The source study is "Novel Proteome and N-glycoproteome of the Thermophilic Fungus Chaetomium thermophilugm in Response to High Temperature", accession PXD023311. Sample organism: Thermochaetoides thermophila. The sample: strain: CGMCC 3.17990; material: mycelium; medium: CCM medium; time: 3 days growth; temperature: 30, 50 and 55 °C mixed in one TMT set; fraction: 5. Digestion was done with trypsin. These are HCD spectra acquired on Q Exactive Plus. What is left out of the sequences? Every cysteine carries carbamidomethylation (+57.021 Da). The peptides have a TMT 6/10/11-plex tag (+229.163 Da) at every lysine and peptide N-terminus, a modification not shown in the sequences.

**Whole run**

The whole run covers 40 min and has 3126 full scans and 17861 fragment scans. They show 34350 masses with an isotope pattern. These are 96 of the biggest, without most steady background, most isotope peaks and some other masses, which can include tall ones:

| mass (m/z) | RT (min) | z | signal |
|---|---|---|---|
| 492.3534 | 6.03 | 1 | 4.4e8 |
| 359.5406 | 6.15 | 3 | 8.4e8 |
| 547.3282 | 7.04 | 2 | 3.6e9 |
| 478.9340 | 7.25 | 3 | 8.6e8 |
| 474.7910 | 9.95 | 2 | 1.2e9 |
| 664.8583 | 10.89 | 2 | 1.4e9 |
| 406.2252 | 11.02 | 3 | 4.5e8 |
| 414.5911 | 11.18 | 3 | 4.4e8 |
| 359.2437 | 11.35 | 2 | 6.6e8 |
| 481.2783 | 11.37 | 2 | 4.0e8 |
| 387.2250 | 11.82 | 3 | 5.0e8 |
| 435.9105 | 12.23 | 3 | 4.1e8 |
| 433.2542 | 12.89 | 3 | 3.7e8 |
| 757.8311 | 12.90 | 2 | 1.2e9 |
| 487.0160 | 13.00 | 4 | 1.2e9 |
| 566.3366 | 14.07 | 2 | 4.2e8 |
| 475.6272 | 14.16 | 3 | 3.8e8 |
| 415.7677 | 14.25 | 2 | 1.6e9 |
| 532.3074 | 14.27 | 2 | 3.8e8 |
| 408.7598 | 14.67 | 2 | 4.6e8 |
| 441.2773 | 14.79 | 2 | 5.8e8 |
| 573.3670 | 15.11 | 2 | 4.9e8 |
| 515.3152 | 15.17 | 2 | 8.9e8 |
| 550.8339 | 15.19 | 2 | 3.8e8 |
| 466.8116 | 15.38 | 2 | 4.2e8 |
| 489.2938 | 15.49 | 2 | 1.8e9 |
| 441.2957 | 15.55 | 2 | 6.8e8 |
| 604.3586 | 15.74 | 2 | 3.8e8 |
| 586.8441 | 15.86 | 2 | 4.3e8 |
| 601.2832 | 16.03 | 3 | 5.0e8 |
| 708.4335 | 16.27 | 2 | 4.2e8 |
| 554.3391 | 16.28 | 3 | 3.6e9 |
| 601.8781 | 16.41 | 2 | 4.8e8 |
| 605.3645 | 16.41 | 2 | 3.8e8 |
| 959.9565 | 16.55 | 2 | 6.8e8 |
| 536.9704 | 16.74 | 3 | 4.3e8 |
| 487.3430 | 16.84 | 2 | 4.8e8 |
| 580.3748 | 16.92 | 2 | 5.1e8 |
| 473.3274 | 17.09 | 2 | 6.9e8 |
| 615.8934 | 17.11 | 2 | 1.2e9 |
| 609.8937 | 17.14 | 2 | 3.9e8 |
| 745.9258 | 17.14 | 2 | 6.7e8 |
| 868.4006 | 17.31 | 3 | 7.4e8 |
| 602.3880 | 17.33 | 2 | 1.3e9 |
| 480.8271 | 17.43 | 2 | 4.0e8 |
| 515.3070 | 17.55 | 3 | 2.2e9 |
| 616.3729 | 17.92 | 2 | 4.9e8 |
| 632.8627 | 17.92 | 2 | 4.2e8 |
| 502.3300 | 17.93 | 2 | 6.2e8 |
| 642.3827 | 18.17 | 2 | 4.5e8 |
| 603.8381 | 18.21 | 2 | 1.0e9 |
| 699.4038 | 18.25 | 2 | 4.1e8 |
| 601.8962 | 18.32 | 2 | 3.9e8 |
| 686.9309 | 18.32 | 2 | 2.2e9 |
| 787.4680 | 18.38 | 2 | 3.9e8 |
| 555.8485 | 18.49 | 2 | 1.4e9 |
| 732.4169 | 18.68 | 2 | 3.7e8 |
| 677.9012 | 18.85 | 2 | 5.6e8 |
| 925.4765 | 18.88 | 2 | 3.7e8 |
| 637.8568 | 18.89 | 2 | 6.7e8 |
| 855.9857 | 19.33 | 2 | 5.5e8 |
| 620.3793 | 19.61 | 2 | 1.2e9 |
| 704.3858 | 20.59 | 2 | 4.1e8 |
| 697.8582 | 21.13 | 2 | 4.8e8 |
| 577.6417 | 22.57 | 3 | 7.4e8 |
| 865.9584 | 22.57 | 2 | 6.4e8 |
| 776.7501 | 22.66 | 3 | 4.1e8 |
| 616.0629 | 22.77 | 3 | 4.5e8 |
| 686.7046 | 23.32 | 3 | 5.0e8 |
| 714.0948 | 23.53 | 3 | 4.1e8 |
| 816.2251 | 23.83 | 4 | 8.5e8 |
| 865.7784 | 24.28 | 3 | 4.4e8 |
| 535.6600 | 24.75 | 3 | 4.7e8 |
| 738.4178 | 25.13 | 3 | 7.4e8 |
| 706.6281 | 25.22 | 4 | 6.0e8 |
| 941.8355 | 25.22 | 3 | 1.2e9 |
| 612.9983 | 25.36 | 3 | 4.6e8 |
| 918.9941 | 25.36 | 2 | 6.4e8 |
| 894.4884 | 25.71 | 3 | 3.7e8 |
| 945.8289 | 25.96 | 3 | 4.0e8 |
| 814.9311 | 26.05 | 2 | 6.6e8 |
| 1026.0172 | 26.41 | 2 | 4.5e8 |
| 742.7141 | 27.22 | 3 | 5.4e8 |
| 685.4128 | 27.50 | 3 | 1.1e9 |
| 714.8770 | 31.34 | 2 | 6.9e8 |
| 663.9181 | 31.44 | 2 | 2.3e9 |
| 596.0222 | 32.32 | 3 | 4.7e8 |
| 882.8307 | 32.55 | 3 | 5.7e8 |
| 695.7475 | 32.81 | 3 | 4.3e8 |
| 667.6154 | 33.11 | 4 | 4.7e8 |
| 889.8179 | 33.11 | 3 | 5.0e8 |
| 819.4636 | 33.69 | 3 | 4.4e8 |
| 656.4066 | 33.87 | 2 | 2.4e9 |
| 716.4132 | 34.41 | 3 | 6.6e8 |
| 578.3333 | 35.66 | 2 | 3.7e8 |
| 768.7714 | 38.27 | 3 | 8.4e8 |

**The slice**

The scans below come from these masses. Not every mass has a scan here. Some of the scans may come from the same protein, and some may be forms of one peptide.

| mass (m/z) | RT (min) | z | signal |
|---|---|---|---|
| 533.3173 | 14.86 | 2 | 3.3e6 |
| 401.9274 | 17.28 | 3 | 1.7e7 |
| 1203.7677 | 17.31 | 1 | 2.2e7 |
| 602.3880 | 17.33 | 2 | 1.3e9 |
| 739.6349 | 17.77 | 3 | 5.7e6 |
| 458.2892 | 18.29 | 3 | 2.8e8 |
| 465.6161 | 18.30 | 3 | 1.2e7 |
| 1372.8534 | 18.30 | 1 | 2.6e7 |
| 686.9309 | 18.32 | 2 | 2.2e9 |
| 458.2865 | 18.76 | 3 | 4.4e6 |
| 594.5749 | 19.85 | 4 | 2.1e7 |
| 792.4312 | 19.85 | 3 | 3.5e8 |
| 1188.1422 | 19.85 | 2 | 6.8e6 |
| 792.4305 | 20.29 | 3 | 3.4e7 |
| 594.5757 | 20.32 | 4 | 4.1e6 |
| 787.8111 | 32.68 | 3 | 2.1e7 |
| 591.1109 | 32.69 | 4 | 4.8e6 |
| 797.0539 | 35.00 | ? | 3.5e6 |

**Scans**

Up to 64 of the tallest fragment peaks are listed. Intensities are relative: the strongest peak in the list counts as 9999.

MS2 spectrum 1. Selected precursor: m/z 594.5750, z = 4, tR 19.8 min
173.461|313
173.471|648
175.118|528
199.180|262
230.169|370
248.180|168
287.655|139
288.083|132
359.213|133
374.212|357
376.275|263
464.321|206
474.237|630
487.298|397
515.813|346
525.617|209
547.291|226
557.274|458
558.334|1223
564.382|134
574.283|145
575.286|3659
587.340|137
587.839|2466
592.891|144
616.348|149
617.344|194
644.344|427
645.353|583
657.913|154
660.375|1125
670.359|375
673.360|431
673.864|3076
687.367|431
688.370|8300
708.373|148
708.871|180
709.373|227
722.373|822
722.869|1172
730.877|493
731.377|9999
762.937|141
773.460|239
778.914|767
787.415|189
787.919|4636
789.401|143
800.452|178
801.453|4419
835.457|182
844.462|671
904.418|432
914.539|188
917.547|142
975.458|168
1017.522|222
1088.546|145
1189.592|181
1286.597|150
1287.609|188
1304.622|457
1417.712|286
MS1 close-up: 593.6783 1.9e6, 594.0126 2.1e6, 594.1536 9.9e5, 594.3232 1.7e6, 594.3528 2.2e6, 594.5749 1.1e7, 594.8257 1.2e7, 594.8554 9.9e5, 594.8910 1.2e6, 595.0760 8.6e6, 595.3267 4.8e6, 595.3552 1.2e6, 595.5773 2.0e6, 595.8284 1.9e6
Proposed peptides:
1. EDTIILN(+0.98)GDGSKDAIAQR 0.99
Protein: Mitochondrial heat shock protein 60-like protein (CTHT_0006080, G0RYB3, Chaetomium thermophilum)
Peaks accounted for: 175.118 y1, 374.212 y3, 487.298 y4, 558.334 y5, 673.360 y6, 515.813 y7^2, 587.839 y9^2, 645.353 y10^2, 673.864 y11^2, 731.377 y12^2, 787.919 y13^2, 525.617 y13^3, 844.462 y14^2, 359.213 b1, 474.237 b2, 575.286 b3, 688.370 b4, 801.453 b5, 914.539 b6, 722.373 y12-H2O^2, 722.869 y12-NH3^2, 778.914 y13-H2O^2, 835.457 y14-H2O^2, 557.274 b3-H2O, 670.359 b4-H2O, 547.291 a3, 660.375 a4, 773.460 a5, 288.083 int N(+0.98)GD, 617.344 int DGSK, 230.169 whole tag

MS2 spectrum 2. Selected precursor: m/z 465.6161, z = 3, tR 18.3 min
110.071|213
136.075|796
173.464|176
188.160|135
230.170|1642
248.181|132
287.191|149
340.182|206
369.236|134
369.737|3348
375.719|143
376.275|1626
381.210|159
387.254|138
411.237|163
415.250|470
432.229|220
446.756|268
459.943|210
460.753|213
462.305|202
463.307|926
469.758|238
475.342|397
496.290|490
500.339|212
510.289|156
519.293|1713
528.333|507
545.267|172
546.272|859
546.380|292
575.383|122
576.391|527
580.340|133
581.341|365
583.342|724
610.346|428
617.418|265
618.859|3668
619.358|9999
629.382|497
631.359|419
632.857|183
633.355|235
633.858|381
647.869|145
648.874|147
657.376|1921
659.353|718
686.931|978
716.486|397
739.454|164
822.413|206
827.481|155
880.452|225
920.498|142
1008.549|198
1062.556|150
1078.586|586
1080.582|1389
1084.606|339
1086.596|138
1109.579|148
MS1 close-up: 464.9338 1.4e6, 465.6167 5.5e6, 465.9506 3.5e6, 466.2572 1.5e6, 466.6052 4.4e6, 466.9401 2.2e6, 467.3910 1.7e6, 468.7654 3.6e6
Proposed peptides:
1. GQLEVAAVK plus a sodium ion in place of a proton (+21.982 Da), site not determined 0.40
Protein: Mitochondrial heat shock protein 60-like protein (CTHT_0006080, G0RYB3, Chaetomium thermophilum), if the peptide is right
Peaks accounted for: 376.275 y1, 475.342 y2, 546.380 y3, 617.418 y4, 716.486 y5, 287.191 b1, 415.250 b2, 528.333 b3, 920.498 b7, 387.254 a2, 500.339 a3, 459.943 precursor-NH3^3, 230.170 whole tag

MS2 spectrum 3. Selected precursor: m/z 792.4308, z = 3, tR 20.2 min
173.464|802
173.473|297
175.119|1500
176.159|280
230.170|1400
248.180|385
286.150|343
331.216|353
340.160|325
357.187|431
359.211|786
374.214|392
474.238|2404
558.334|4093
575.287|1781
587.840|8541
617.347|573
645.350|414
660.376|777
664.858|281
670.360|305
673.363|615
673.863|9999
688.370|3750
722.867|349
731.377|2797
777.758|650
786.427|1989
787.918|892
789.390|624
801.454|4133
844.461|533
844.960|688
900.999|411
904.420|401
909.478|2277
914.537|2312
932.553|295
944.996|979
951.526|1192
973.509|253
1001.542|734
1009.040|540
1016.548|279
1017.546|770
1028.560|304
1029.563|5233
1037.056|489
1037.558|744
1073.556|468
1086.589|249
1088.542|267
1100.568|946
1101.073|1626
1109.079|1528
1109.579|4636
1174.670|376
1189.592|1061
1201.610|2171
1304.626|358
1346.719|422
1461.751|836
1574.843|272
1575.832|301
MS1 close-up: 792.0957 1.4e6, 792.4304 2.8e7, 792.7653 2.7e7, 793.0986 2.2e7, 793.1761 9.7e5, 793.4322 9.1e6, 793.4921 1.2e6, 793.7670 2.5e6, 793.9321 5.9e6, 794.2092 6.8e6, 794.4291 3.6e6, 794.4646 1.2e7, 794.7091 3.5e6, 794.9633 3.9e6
The same neutral mass as scan 1, at another charge and at about the same time. The peaks in common include scan 1's y5, y6, y9^2, y10^2, y11^2, y12^2, y13^2 and y14^2.
Proposed peptides:
1. EDTIILN(+0.98)GDGSKDAIAQR 0.99
Protein: Mitochondrial heat shock protein 60-like protein (CTHT_0006080, G0RYB3, Chaetomium thermophilum)
Peaks accounted for: 175.119 y1, 374.214 y3, 558.334 y5, 673.363 y6, 1174.670 y9, 587.840 y9^2, 645.350 y10^2, 1346.719 y11, 673.863 y11^2, 1461.751 y12, 731.377 y12^2, 1574.843 y13, 787.918 y13^2, 844.461 y14^2, 900.999 y15^2, 951.526 y16^2, 1009.040 y17^2, 359.211 b1, 474.238 b2, 575.287 b3, 688.370 b4, 801.454 b5, 914.537 b6, 1029.563 b7, 1086.589 b8, 1201.610 b9, 909.478 b13^2, 944.996 b14^2, 1001.542 b15^2, 1037.056 b16^2, 286.150 y2-NH3, 357.187 y3-NH3, 664.858 y11-H2O^2, 722.867 y12-NH3^2, 670.360 b4-H2O, 331.216 a1, 660.376 a4, 786.427 precursor-H2O^3, 617.347 int DGSK, 230.170 whole tag, 844.960 y14^2+i, 1037.558 b16^2+i

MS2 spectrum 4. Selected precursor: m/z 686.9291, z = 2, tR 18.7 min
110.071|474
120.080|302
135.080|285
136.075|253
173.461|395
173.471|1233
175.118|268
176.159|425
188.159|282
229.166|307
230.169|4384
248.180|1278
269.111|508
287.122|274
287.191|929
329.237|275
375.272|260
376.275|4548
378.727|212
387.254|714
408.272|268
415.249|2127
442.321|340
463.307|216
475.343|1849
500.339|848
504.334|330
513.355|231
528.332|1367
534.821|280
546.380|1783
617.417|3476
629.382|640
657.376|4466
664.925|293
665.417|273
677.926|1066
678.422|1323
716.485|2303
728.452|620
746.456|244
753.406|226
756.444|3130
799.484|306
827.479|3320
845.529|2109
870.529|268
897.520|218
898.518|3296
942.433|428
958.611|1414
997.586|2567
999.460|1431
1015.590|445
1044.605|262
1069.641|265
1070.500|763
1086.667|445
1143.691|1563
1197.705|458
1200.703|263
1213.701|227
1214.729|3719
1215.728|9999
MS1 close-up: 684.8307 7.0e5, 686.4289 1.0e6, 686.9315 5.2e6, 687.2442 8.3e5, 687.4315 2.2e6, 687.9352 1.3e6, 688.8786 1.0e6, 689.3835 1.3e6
Proposed peptides:
1. GQLEVAAVK 0.99
Protein: Mitochondrial heat shock protein 60-like protein (CTHT_0006080, G0RYB3, Chaetomium thermophilum)
Peaks accounted for: 376.275 y1, 475.343 y2, 546.380 y3, 617.417 y4, 716.485 y5, 845.529 y6, 958.611 y7, 1086.667 y8, 287.191 b1, 415.249 b2, 528.332 b3, 657.376 b4, 756.444 b5, 827.479 b6, 898.518 b7, 997.586 b8, 1069.641 y8-NH3, 387.254 a2, 500.339 a3, 629.382 a4, 728.452 a5, 799.484 a6, 677.926 precursor-H2O^2, 678.422 precursor-NH3^2, 230.169 whole tag

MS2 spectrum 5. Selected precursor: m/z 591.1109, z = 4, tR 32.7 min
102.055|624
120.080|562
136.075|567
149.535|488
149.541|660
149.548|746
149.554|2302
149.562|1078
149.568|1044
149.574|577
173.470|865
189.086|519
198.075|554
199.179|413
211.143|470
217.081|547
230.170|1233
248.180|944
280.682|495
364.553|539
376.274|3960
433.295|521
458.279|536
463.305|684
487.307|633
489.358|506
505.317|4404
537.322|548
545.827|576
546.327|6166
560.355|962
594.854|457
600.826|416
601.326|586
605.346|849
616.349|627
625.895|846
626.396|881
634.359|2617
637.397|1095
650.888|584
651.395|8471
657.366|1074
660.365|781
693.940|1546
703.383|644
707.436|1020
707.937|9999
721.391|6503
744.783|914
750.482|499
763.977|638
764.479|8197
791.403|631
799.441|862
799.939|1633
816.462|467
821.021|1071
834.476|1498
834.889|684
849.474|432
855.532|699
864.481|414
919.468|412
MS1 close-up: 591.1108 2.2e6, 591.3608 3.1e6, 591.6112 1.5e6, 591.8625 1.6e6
Proposed peptides:
1. VEFEKPLILLSEQ(+0.98)K 0.99
Protein: Mitochondrial heat shock protein 60-like protein (CTHT_0006080, G0RYB3, Chaetomium thermophilum)
Peaks accounted for: 376.274 y1, 505.317 y2, 634.359 y3, 721.391 y4, 834.476 y5, 458.279 b2, 605.346 b3, 546.327 b5^2, 594.854 b6^2, 651.395 b7^2, 707.937 b8^2, 764.479 b9^2, 821.021 b10^2, 487.307 y2-H2O, 616.349 y3-H2O, 703.383 y4-H2O, 816.462 y5-H2O, 537.322 b5-H2O^2, 855.532 b11-H2O^2, 189.086 int SE-CO, 211.143 int PL, 217.081 int SE, 102.055 imm(E), 120.080 imm(F), 230.170 whole tag

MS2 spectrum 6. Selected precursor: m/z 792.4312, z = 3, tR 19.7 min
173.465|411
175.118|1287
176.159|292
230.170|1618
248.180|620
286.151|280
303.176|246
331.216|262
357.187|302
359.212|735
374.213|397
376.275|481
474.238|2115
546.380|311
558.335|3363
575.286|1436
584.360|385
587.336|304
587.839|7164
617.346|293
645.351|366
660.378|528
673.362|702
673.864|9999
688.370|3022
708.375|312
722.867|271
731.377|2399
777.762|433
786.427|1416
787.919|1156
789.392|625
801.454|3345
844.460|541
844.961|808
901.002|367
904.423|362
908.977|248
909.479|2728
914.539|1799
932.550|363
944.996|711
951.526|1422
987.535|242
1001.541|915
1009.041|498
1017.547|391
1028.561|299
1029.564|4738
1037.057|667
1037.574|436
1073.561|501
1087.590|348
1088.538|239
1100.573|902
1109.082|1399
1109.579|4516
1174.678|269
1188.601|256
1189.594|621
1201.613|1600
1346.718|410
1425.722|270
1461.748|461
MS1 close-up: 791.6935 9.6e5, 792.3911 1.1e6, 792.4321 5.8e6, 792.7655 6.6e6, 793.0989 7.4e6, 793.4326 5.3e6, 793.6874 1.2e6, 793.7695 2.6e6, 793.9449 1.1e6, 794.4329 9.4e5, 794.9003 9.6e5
Same neutral mass as scan 1, in a different charge state and at about the same time. The peaks in common include that scan's y5, y6, y9^2, y10^2, y11^2, y12^2, y13^2 and y14^2.
Proposed peptides:
1. EDTIILN(+0.98)GDGSKDAIAQR 0.99
Protein: Mitochondrial heat shock protein 60-like protein (CTHT_0006080, G0RYB3, Chaetomium thermophilum)
Peaks accounted for: 175.118 y1, 303.176 y2, 374.213 y3, 558.335 y5, 673.362 y6, 1174.678 y9, 587.839 y9^2, 645.351 y10^2, 1346.718 y11, 673.864 y11^2, 1461.748 y12, 731.377 y12^2, 787.919 y13^2, 844.460 y14^2, 901.002 y15^2, 951.526 y16^2, 1009.041 y17^2, 359.212 b1, 474.238 b2, 575.286 b3, 688.370 b4, 801.454 b5, 914.539 b6, 1029.564 b7, 1201.613 b9, 909.479 b13^2, 944.996 b14^2, 1001.541 b15^2, 1037.057 b16^2, 286.151 y2-NH3, 357.187 y3-NH3, 722.867 y12-NH3^2, 331.216 a1, 660.378 a4, 786.427 precursor-H2O^3, 617.346 int DGSK, 230.170 whole tag, 844.961 y14^2+i

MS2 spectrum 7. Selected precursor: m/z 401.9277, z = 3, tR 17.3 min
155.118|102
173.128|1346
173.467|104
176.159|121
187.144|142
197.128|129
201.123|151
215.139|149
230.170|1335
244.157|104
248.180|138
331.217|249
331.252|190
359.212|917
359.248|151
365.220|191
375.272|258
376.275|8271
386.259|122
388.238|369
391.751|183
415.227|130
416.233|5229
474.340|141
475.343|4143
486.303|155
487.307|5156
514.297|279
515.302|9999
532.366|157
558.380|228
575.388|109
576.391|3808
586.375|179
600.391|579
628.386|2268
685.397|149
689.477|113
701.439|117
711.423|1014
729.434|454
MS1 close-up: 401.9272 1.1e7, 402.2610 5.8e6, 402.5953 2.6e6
Proposed peptides:
1. EGVITVK 0.99
Protein: Mitochondrial heat shock protein 60-like protein (CTHT_0006080, G0RYB3, Chaetomium thermophilum)
Peaks accounted for: 376.275 y1, 475.343 y2, 576.391 y3, 689.477 y4, 359.212 b1, 416.233 b2, 515.302 b3, 628.386 b4, 729.434 b5, 359.248 y1-NH3, 558.380 y3-H2O, 386.259 y5-NH3^2, 711.423 b5-H2O, 331.217 a1, 388.238 a2, 487.307 a3, 600.391 a4, 701.439 a5, 173.128 int TV-CO, 187.144 int IT-CO, 197.128 int IT-H2O, 201.123 int TV, 215.139 int IT, 230.170 whole tag

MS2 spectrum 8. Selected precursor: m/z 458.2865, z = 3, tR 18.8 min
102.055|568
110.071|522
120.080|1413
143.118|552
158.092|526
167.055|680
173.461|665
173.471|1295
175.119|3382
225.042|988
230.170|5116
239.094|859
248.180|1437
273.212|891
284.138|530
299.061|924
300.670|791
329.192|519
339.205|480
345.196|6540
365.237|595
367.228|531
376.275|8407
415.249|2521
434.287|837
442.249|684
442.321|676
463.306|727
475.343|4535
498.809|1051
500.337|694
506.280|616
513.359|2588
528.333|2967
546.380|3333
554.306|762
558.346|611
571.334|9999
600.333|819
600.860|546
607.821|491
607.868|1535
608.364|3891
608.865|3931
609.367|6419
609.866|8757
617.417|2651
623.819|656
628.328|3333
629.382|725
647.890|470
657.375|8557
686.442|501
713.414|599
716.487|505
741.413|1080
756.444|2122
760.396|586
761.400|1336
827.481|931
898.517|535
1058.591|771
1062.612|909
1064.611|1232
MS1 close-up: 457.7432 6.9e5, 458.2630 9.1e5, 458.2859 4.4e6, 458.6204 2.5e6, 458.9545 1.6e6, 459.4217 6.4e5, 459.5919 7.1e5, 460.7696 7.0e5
The same neutral mass as scan 4, at another charge and at about the same time. Recurring here: scan 4's b5, b6, b7, y1, y2, y3, y4 and y5.
Proposed peptides:
1. GQLEVAAVK 0.90
Protein: Mitochondrial heat shock protein 60-like protein (CTHT_0006080, G0RYB3, Chaetomium thermophilum)
Peaks accounted for: 376.275 y1, 475.343 y2, 546.380 y3, 617.417 y4, 716.487 y5, 415.249 b2, 528.333 b3, 657.375 b4, 756.444 b5, 827.481 b6, 898.517 b7, 500.337 a3, 629.382 a4, 102.055 imm(E), 230.170 whole tag

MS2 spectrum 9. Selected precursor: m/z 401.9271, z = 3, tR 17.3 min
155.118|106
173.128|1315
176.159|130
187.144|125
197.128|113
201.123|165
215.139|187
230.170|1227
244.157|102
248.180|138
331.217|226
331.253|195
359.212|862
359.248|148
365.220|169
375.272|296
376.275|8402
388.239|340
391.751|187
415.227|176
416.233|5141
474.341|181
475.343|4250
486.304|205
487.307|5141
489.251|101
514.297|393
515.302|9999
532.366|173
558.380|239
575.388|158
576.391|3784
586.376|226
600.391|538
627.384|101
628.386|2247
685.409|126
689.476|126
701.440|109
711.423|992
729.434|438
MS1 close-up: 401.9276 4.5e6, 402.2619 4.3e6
The same precursor as scan 7 and at about the same time. Recurring here: that scan's b2, b3, b4, b5, y1, y2, y3 and y4.
Proposed peptides:
1. EGVITVK 0.99
Protein: Mitochondrial heat shock protein 60-like protein (CTHT_0006080, G0RYB3, Chaetomium thermophilum)
Peaks accounted for: 376.275 y1, 475.343 y2, 576.391 y3, 689.476 y4, 359.212 b1, 416.233 b2, 515.302 b3, 628.386 b4, 729.434 b5, 359.248 y1-NH3, 558.380 y3-H2O, 711.423 b5-H2O, 331.217 a1, 388.239 a2, 487.307 a3, 600.391 a4, 701.440 a5, 173.128 int TV-CO, 187.144 int IT-CO, 197.128 int IT-H2O, 201.123 int TV, 215.139 int IT, 230.170 whole tag

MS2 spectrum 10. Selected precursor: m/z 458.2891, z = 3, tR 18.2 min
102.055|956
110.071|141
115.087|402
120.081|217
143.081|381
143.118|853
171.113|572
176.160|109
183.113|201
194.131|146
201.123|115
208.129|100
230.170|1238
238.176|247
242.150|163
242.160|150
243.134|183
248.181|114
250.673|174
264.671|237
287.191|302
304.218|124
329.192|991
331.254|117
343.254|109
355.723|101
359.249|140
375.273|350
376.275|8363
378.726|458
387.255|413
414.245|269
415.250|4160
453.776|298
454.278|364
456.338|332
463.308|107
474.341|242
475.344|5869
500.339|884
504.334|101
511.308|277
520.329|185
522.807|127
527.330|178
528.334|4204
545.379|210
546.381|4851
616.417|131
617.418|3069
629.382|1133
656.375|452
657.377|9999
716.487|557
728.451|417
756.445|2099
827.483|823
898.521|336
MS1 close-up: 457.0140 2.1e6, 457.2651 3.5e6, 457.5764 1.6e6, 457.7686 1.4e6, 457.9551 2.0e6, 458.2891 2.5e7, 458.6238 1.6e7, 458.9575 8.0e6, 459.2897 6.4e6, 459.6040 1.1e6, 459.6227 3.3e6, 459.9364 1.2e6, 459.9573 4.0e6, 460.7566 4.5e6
The same neutral mass as scan 4, at another charge. The peaks in common include that scan's b5, b6, b7, y1, y2, y3, y4 and y5.
Proposed peptides:
1. GQLEVAAVK 0.99
Protein: Mitochondrial heat shock protein 60-like protein (CTHT_0006080, G0RYB3, Chaetomium thermophilum)
Peaks accounted for: 376.275 y1, 475.344 y2, 238.176 y2^2, 546.381 y3, 617.418 y4, 716.487 y5, 287.191 b1, 415.250 b2, 528.334 b3, 657.377 b4, 756.445 b5, 827.483 b6, 898.521 b7, 359.249 y1-NH3, 511.308 b3-NH3, 387.255 a2, 500.339 a3, 629.382 a4, 728.451 a5, 115.087 int AA-CO, 143.081 int AA, 143.118 int VA-CO, 171.113 int VA, 242.150 int QL, 243.134 int LE, 102.055 imm(E), 230.170 whole tag

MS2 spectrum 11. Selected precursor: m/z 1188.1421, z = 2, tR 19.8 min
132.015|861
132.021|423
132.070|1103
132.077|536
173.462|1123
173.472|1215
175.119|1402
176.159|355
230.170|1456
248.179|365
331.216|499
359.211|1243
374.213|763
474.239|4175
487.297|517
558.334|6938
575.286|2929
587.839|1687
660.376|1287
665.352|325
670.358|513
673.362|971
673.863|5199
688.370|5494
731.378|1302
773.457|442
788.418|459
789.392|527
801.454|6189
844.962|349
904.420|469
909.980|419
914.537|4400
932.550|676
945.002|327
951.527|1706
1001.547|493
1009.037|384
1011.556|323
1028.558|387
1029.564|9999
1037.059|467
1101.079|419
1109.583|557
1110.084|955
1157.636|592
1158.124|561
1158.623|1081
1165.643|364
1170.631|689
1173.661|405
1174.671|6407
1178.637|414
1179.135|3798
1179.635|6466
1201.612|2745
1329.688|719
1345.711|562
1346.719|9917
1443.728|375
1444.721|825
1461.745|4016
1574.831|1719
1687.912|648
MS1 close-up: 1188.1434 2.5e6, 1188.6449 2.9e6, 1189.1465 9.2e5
The same neutral mass as scan 3, at another charge and at about the same time. Recurring here: that scan's y9^2, y11, y11^2, y12, y12^2, y13, y16^2 and y17^2.
Proposed peptides:
1. EDTIILN(+0.98)GDGSKDAIAQR 0.99
Protein: Mitochondrial heat shock protein 60-like protein (CTHT_0006080, G0RYB3, Chaetomium thermophilum)
Peaks accounted for: 175.119 y1, 374.213 y3, 487.297 y4, 558.334 y5, 673.362 y6, 1174.671 y9, 587.839 y9^2, 1346.719 y11, 673.863 y11^2, 1461.745 y12, 731.378 y12^2, 1574.831 y13, 1687.912 y14, 951.527 y16^2, 1009.037 y17^2, 359.211 b1, 474.239 b2, 575.286 b3, 688.370 b4, 801.454 b5, 914.537 b6, 1029.564 b7, 1201.612 b9, 945.002 b14^2, 1001.547 b15^2, 1037.059 b16^2, 1101.079 b17^2, 1157.636 y9-NH3, 1329.688 y11-NH3, 665.352 y11-NH3^2, 1443.728 y12-H2O, 1444.721 y12-NH3, 670.358 b4-H2O, 1011.556 b7-H2O, 331.216 a1, 660.376 a4, 773.457 a5, 1179.135 precursor-H2O^2, 1179.635 precursor-NH3^2, 230.170 whole tag

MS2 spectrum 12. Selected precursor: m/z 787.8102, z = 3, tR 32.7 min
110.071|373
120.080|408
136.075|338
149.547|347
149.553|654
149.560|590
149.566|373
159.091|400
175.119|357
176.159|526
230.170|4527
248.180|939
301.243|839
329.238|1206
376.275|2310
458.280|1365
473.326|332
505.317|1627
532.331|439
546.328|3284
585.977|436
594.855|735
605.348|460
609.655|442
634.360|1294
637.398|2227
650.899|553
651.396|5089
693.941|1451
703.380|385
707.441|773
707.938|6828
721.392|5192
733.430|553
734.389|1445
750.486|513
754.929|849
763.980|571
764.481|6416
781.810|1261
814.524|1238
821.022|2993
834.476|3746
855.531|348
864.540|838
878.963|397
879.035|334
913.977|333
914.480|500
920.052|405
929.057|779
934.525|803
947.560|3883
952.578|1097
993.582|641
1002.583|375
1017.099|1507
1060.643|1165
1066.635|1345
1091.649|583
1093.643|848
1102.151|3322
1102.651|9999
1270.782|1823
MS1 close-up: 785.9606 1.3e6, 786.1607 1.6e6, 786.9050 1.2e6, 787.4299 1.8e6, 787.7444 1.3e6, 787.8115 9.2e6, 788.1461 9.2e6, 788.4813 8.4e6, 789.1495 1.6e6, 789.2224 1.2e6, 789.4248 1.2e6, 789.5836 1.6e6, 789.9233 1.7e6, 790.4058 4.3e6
The same neutral mass as scan 5, in a different charge state and at about the same time. Shared peaks include scan 5's b8^2, b9^2, b10^2, y1, y2, y3, y4 and y5.
Proposed peptides:
1. VEFEKPLILLSEQ(+0.98)K 0.99
Protein: Mitochondrial heat shock protein 60-like protein (CTHT_0006080, G0RYB3, Chaetomium thermophilum)
Peaks accounted for: 376.275 y1, 505.317 y2, 634.360 y3, 721.392 y4, 834.476 y5, 947.560 y6, 1060.643 y7, 1270.782 y9, 814.524 y10^2, 952.578 y12^2, 1017.099 y13^2, 329.238 b1, 458.280 b2, 605.348 b3, 734.389 b4, 1091.649 b5, 546.328 b5^2, 594.855 b6^2, 651.396 b7^2, 707.938 b8^2, 764.481 b9^2, 821.022 b10^2, 864.540 b11^2, 929.057 b12^2, 993.582 b13^2, 703.380 y4-H2O, 855.531 b11-H2O^2, 920.052 b12-H2O^2, 301.243 a1, 781.810 precursor-H2O^3, 120.080 imm(F), 230.170 whole tag

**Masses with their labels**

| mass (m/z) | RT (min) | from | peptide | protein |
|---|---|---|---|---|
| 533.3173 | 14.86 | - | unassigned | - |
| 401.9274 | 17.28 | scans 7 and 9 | EGVITVK | Mitochondrial heat shock protein 60-like protein (G0RYB3) |
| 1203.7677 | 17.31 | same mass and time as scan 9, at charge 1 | EGVITVK | Mitochondrial heat shock protein 60-like protein (G0RYB3) |
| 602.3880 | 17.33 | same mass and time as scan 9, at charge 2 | EGVITVK | Mitochondrial heat shock protein 60-like protein (G0RYB3) |
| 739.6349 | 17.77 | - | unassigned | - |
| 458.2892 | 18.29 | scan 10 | GQLEVAAVK | Mitochondrial heat shock protein 60-like protein (G0RYB3) |
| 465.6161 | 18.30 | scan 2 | GQLEVAAVK with a sodium ion in place of a proton (+21.982 Da) (unlocalised) (only a guess) | Mitochondrial heat shock protein 60-like protein (G0RYB3), if the peptide is right |
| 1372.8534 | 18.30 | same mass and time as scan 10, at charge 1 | GQLEVAAVK | Mitochondrial heat shock protein 60-like protein (G0RYB3) |
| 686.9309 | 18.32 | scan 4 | GQLEVAAVK | Mitochondrial heat shock protein 60-like protein (G0RYB3) |
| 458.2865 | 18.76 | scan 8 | GQLEVAAVK | Mitochondrial heat shock protein 60-like protein (G0RYB3) |
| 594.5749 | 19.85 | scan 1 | EDTIILN(+0.98)GDGSKDAIAQR | Mitochondrial heat shock protein 60-like protein (G0RYB3) |
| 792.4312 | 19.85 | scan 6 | EDTIILN(+0.98)GDGSKDAIAQR | Mitochondrial heat shock protein 60-like protein (G0RYB3) |
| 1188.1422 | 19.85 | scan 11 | EDTIILN(+0.98)GDGSKDAIAQR | Mitochondrial heat shock protein 60-like protein (G0RYB3) |
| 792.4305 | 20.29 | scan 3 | EDTIILN(+0.98)GDGSKDAIAQR | Mitochondrial heat shock protein 60-like protein (G0RYB3) |
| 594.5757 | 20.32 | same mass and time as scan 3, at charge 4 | EDTIILN(+0.98)GDGSKDAIAQR | Mitochondrial heat shock protein 60-like protein (G0RYB3) |
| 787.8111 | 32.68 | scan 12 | VEFEKPLILLSEQ(+0.98)K | Mitochondrial heat shock protein 60-like protein (G0RYB3) |
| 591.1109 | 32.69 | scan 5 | VEFEKPLILLSEQ(+0.98)K | Mitochondrial heat shock protein 60-like protein (G0RYB3) |
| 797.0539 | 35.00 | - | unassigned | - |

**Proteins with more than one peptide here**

- Scans 1, 3, 4, 5, 6, 7, 8, 9, 10, 11 and 12: 4 peptides of Mitochondrial heat shock protein 60-like protein (CTHT_0006080, G0RYB3, Chaetomium thermophilum). These scans cover residues 198-204, 239-252, 295-303 and 354-371 of its 575 residues. Scan 2 may belong here too.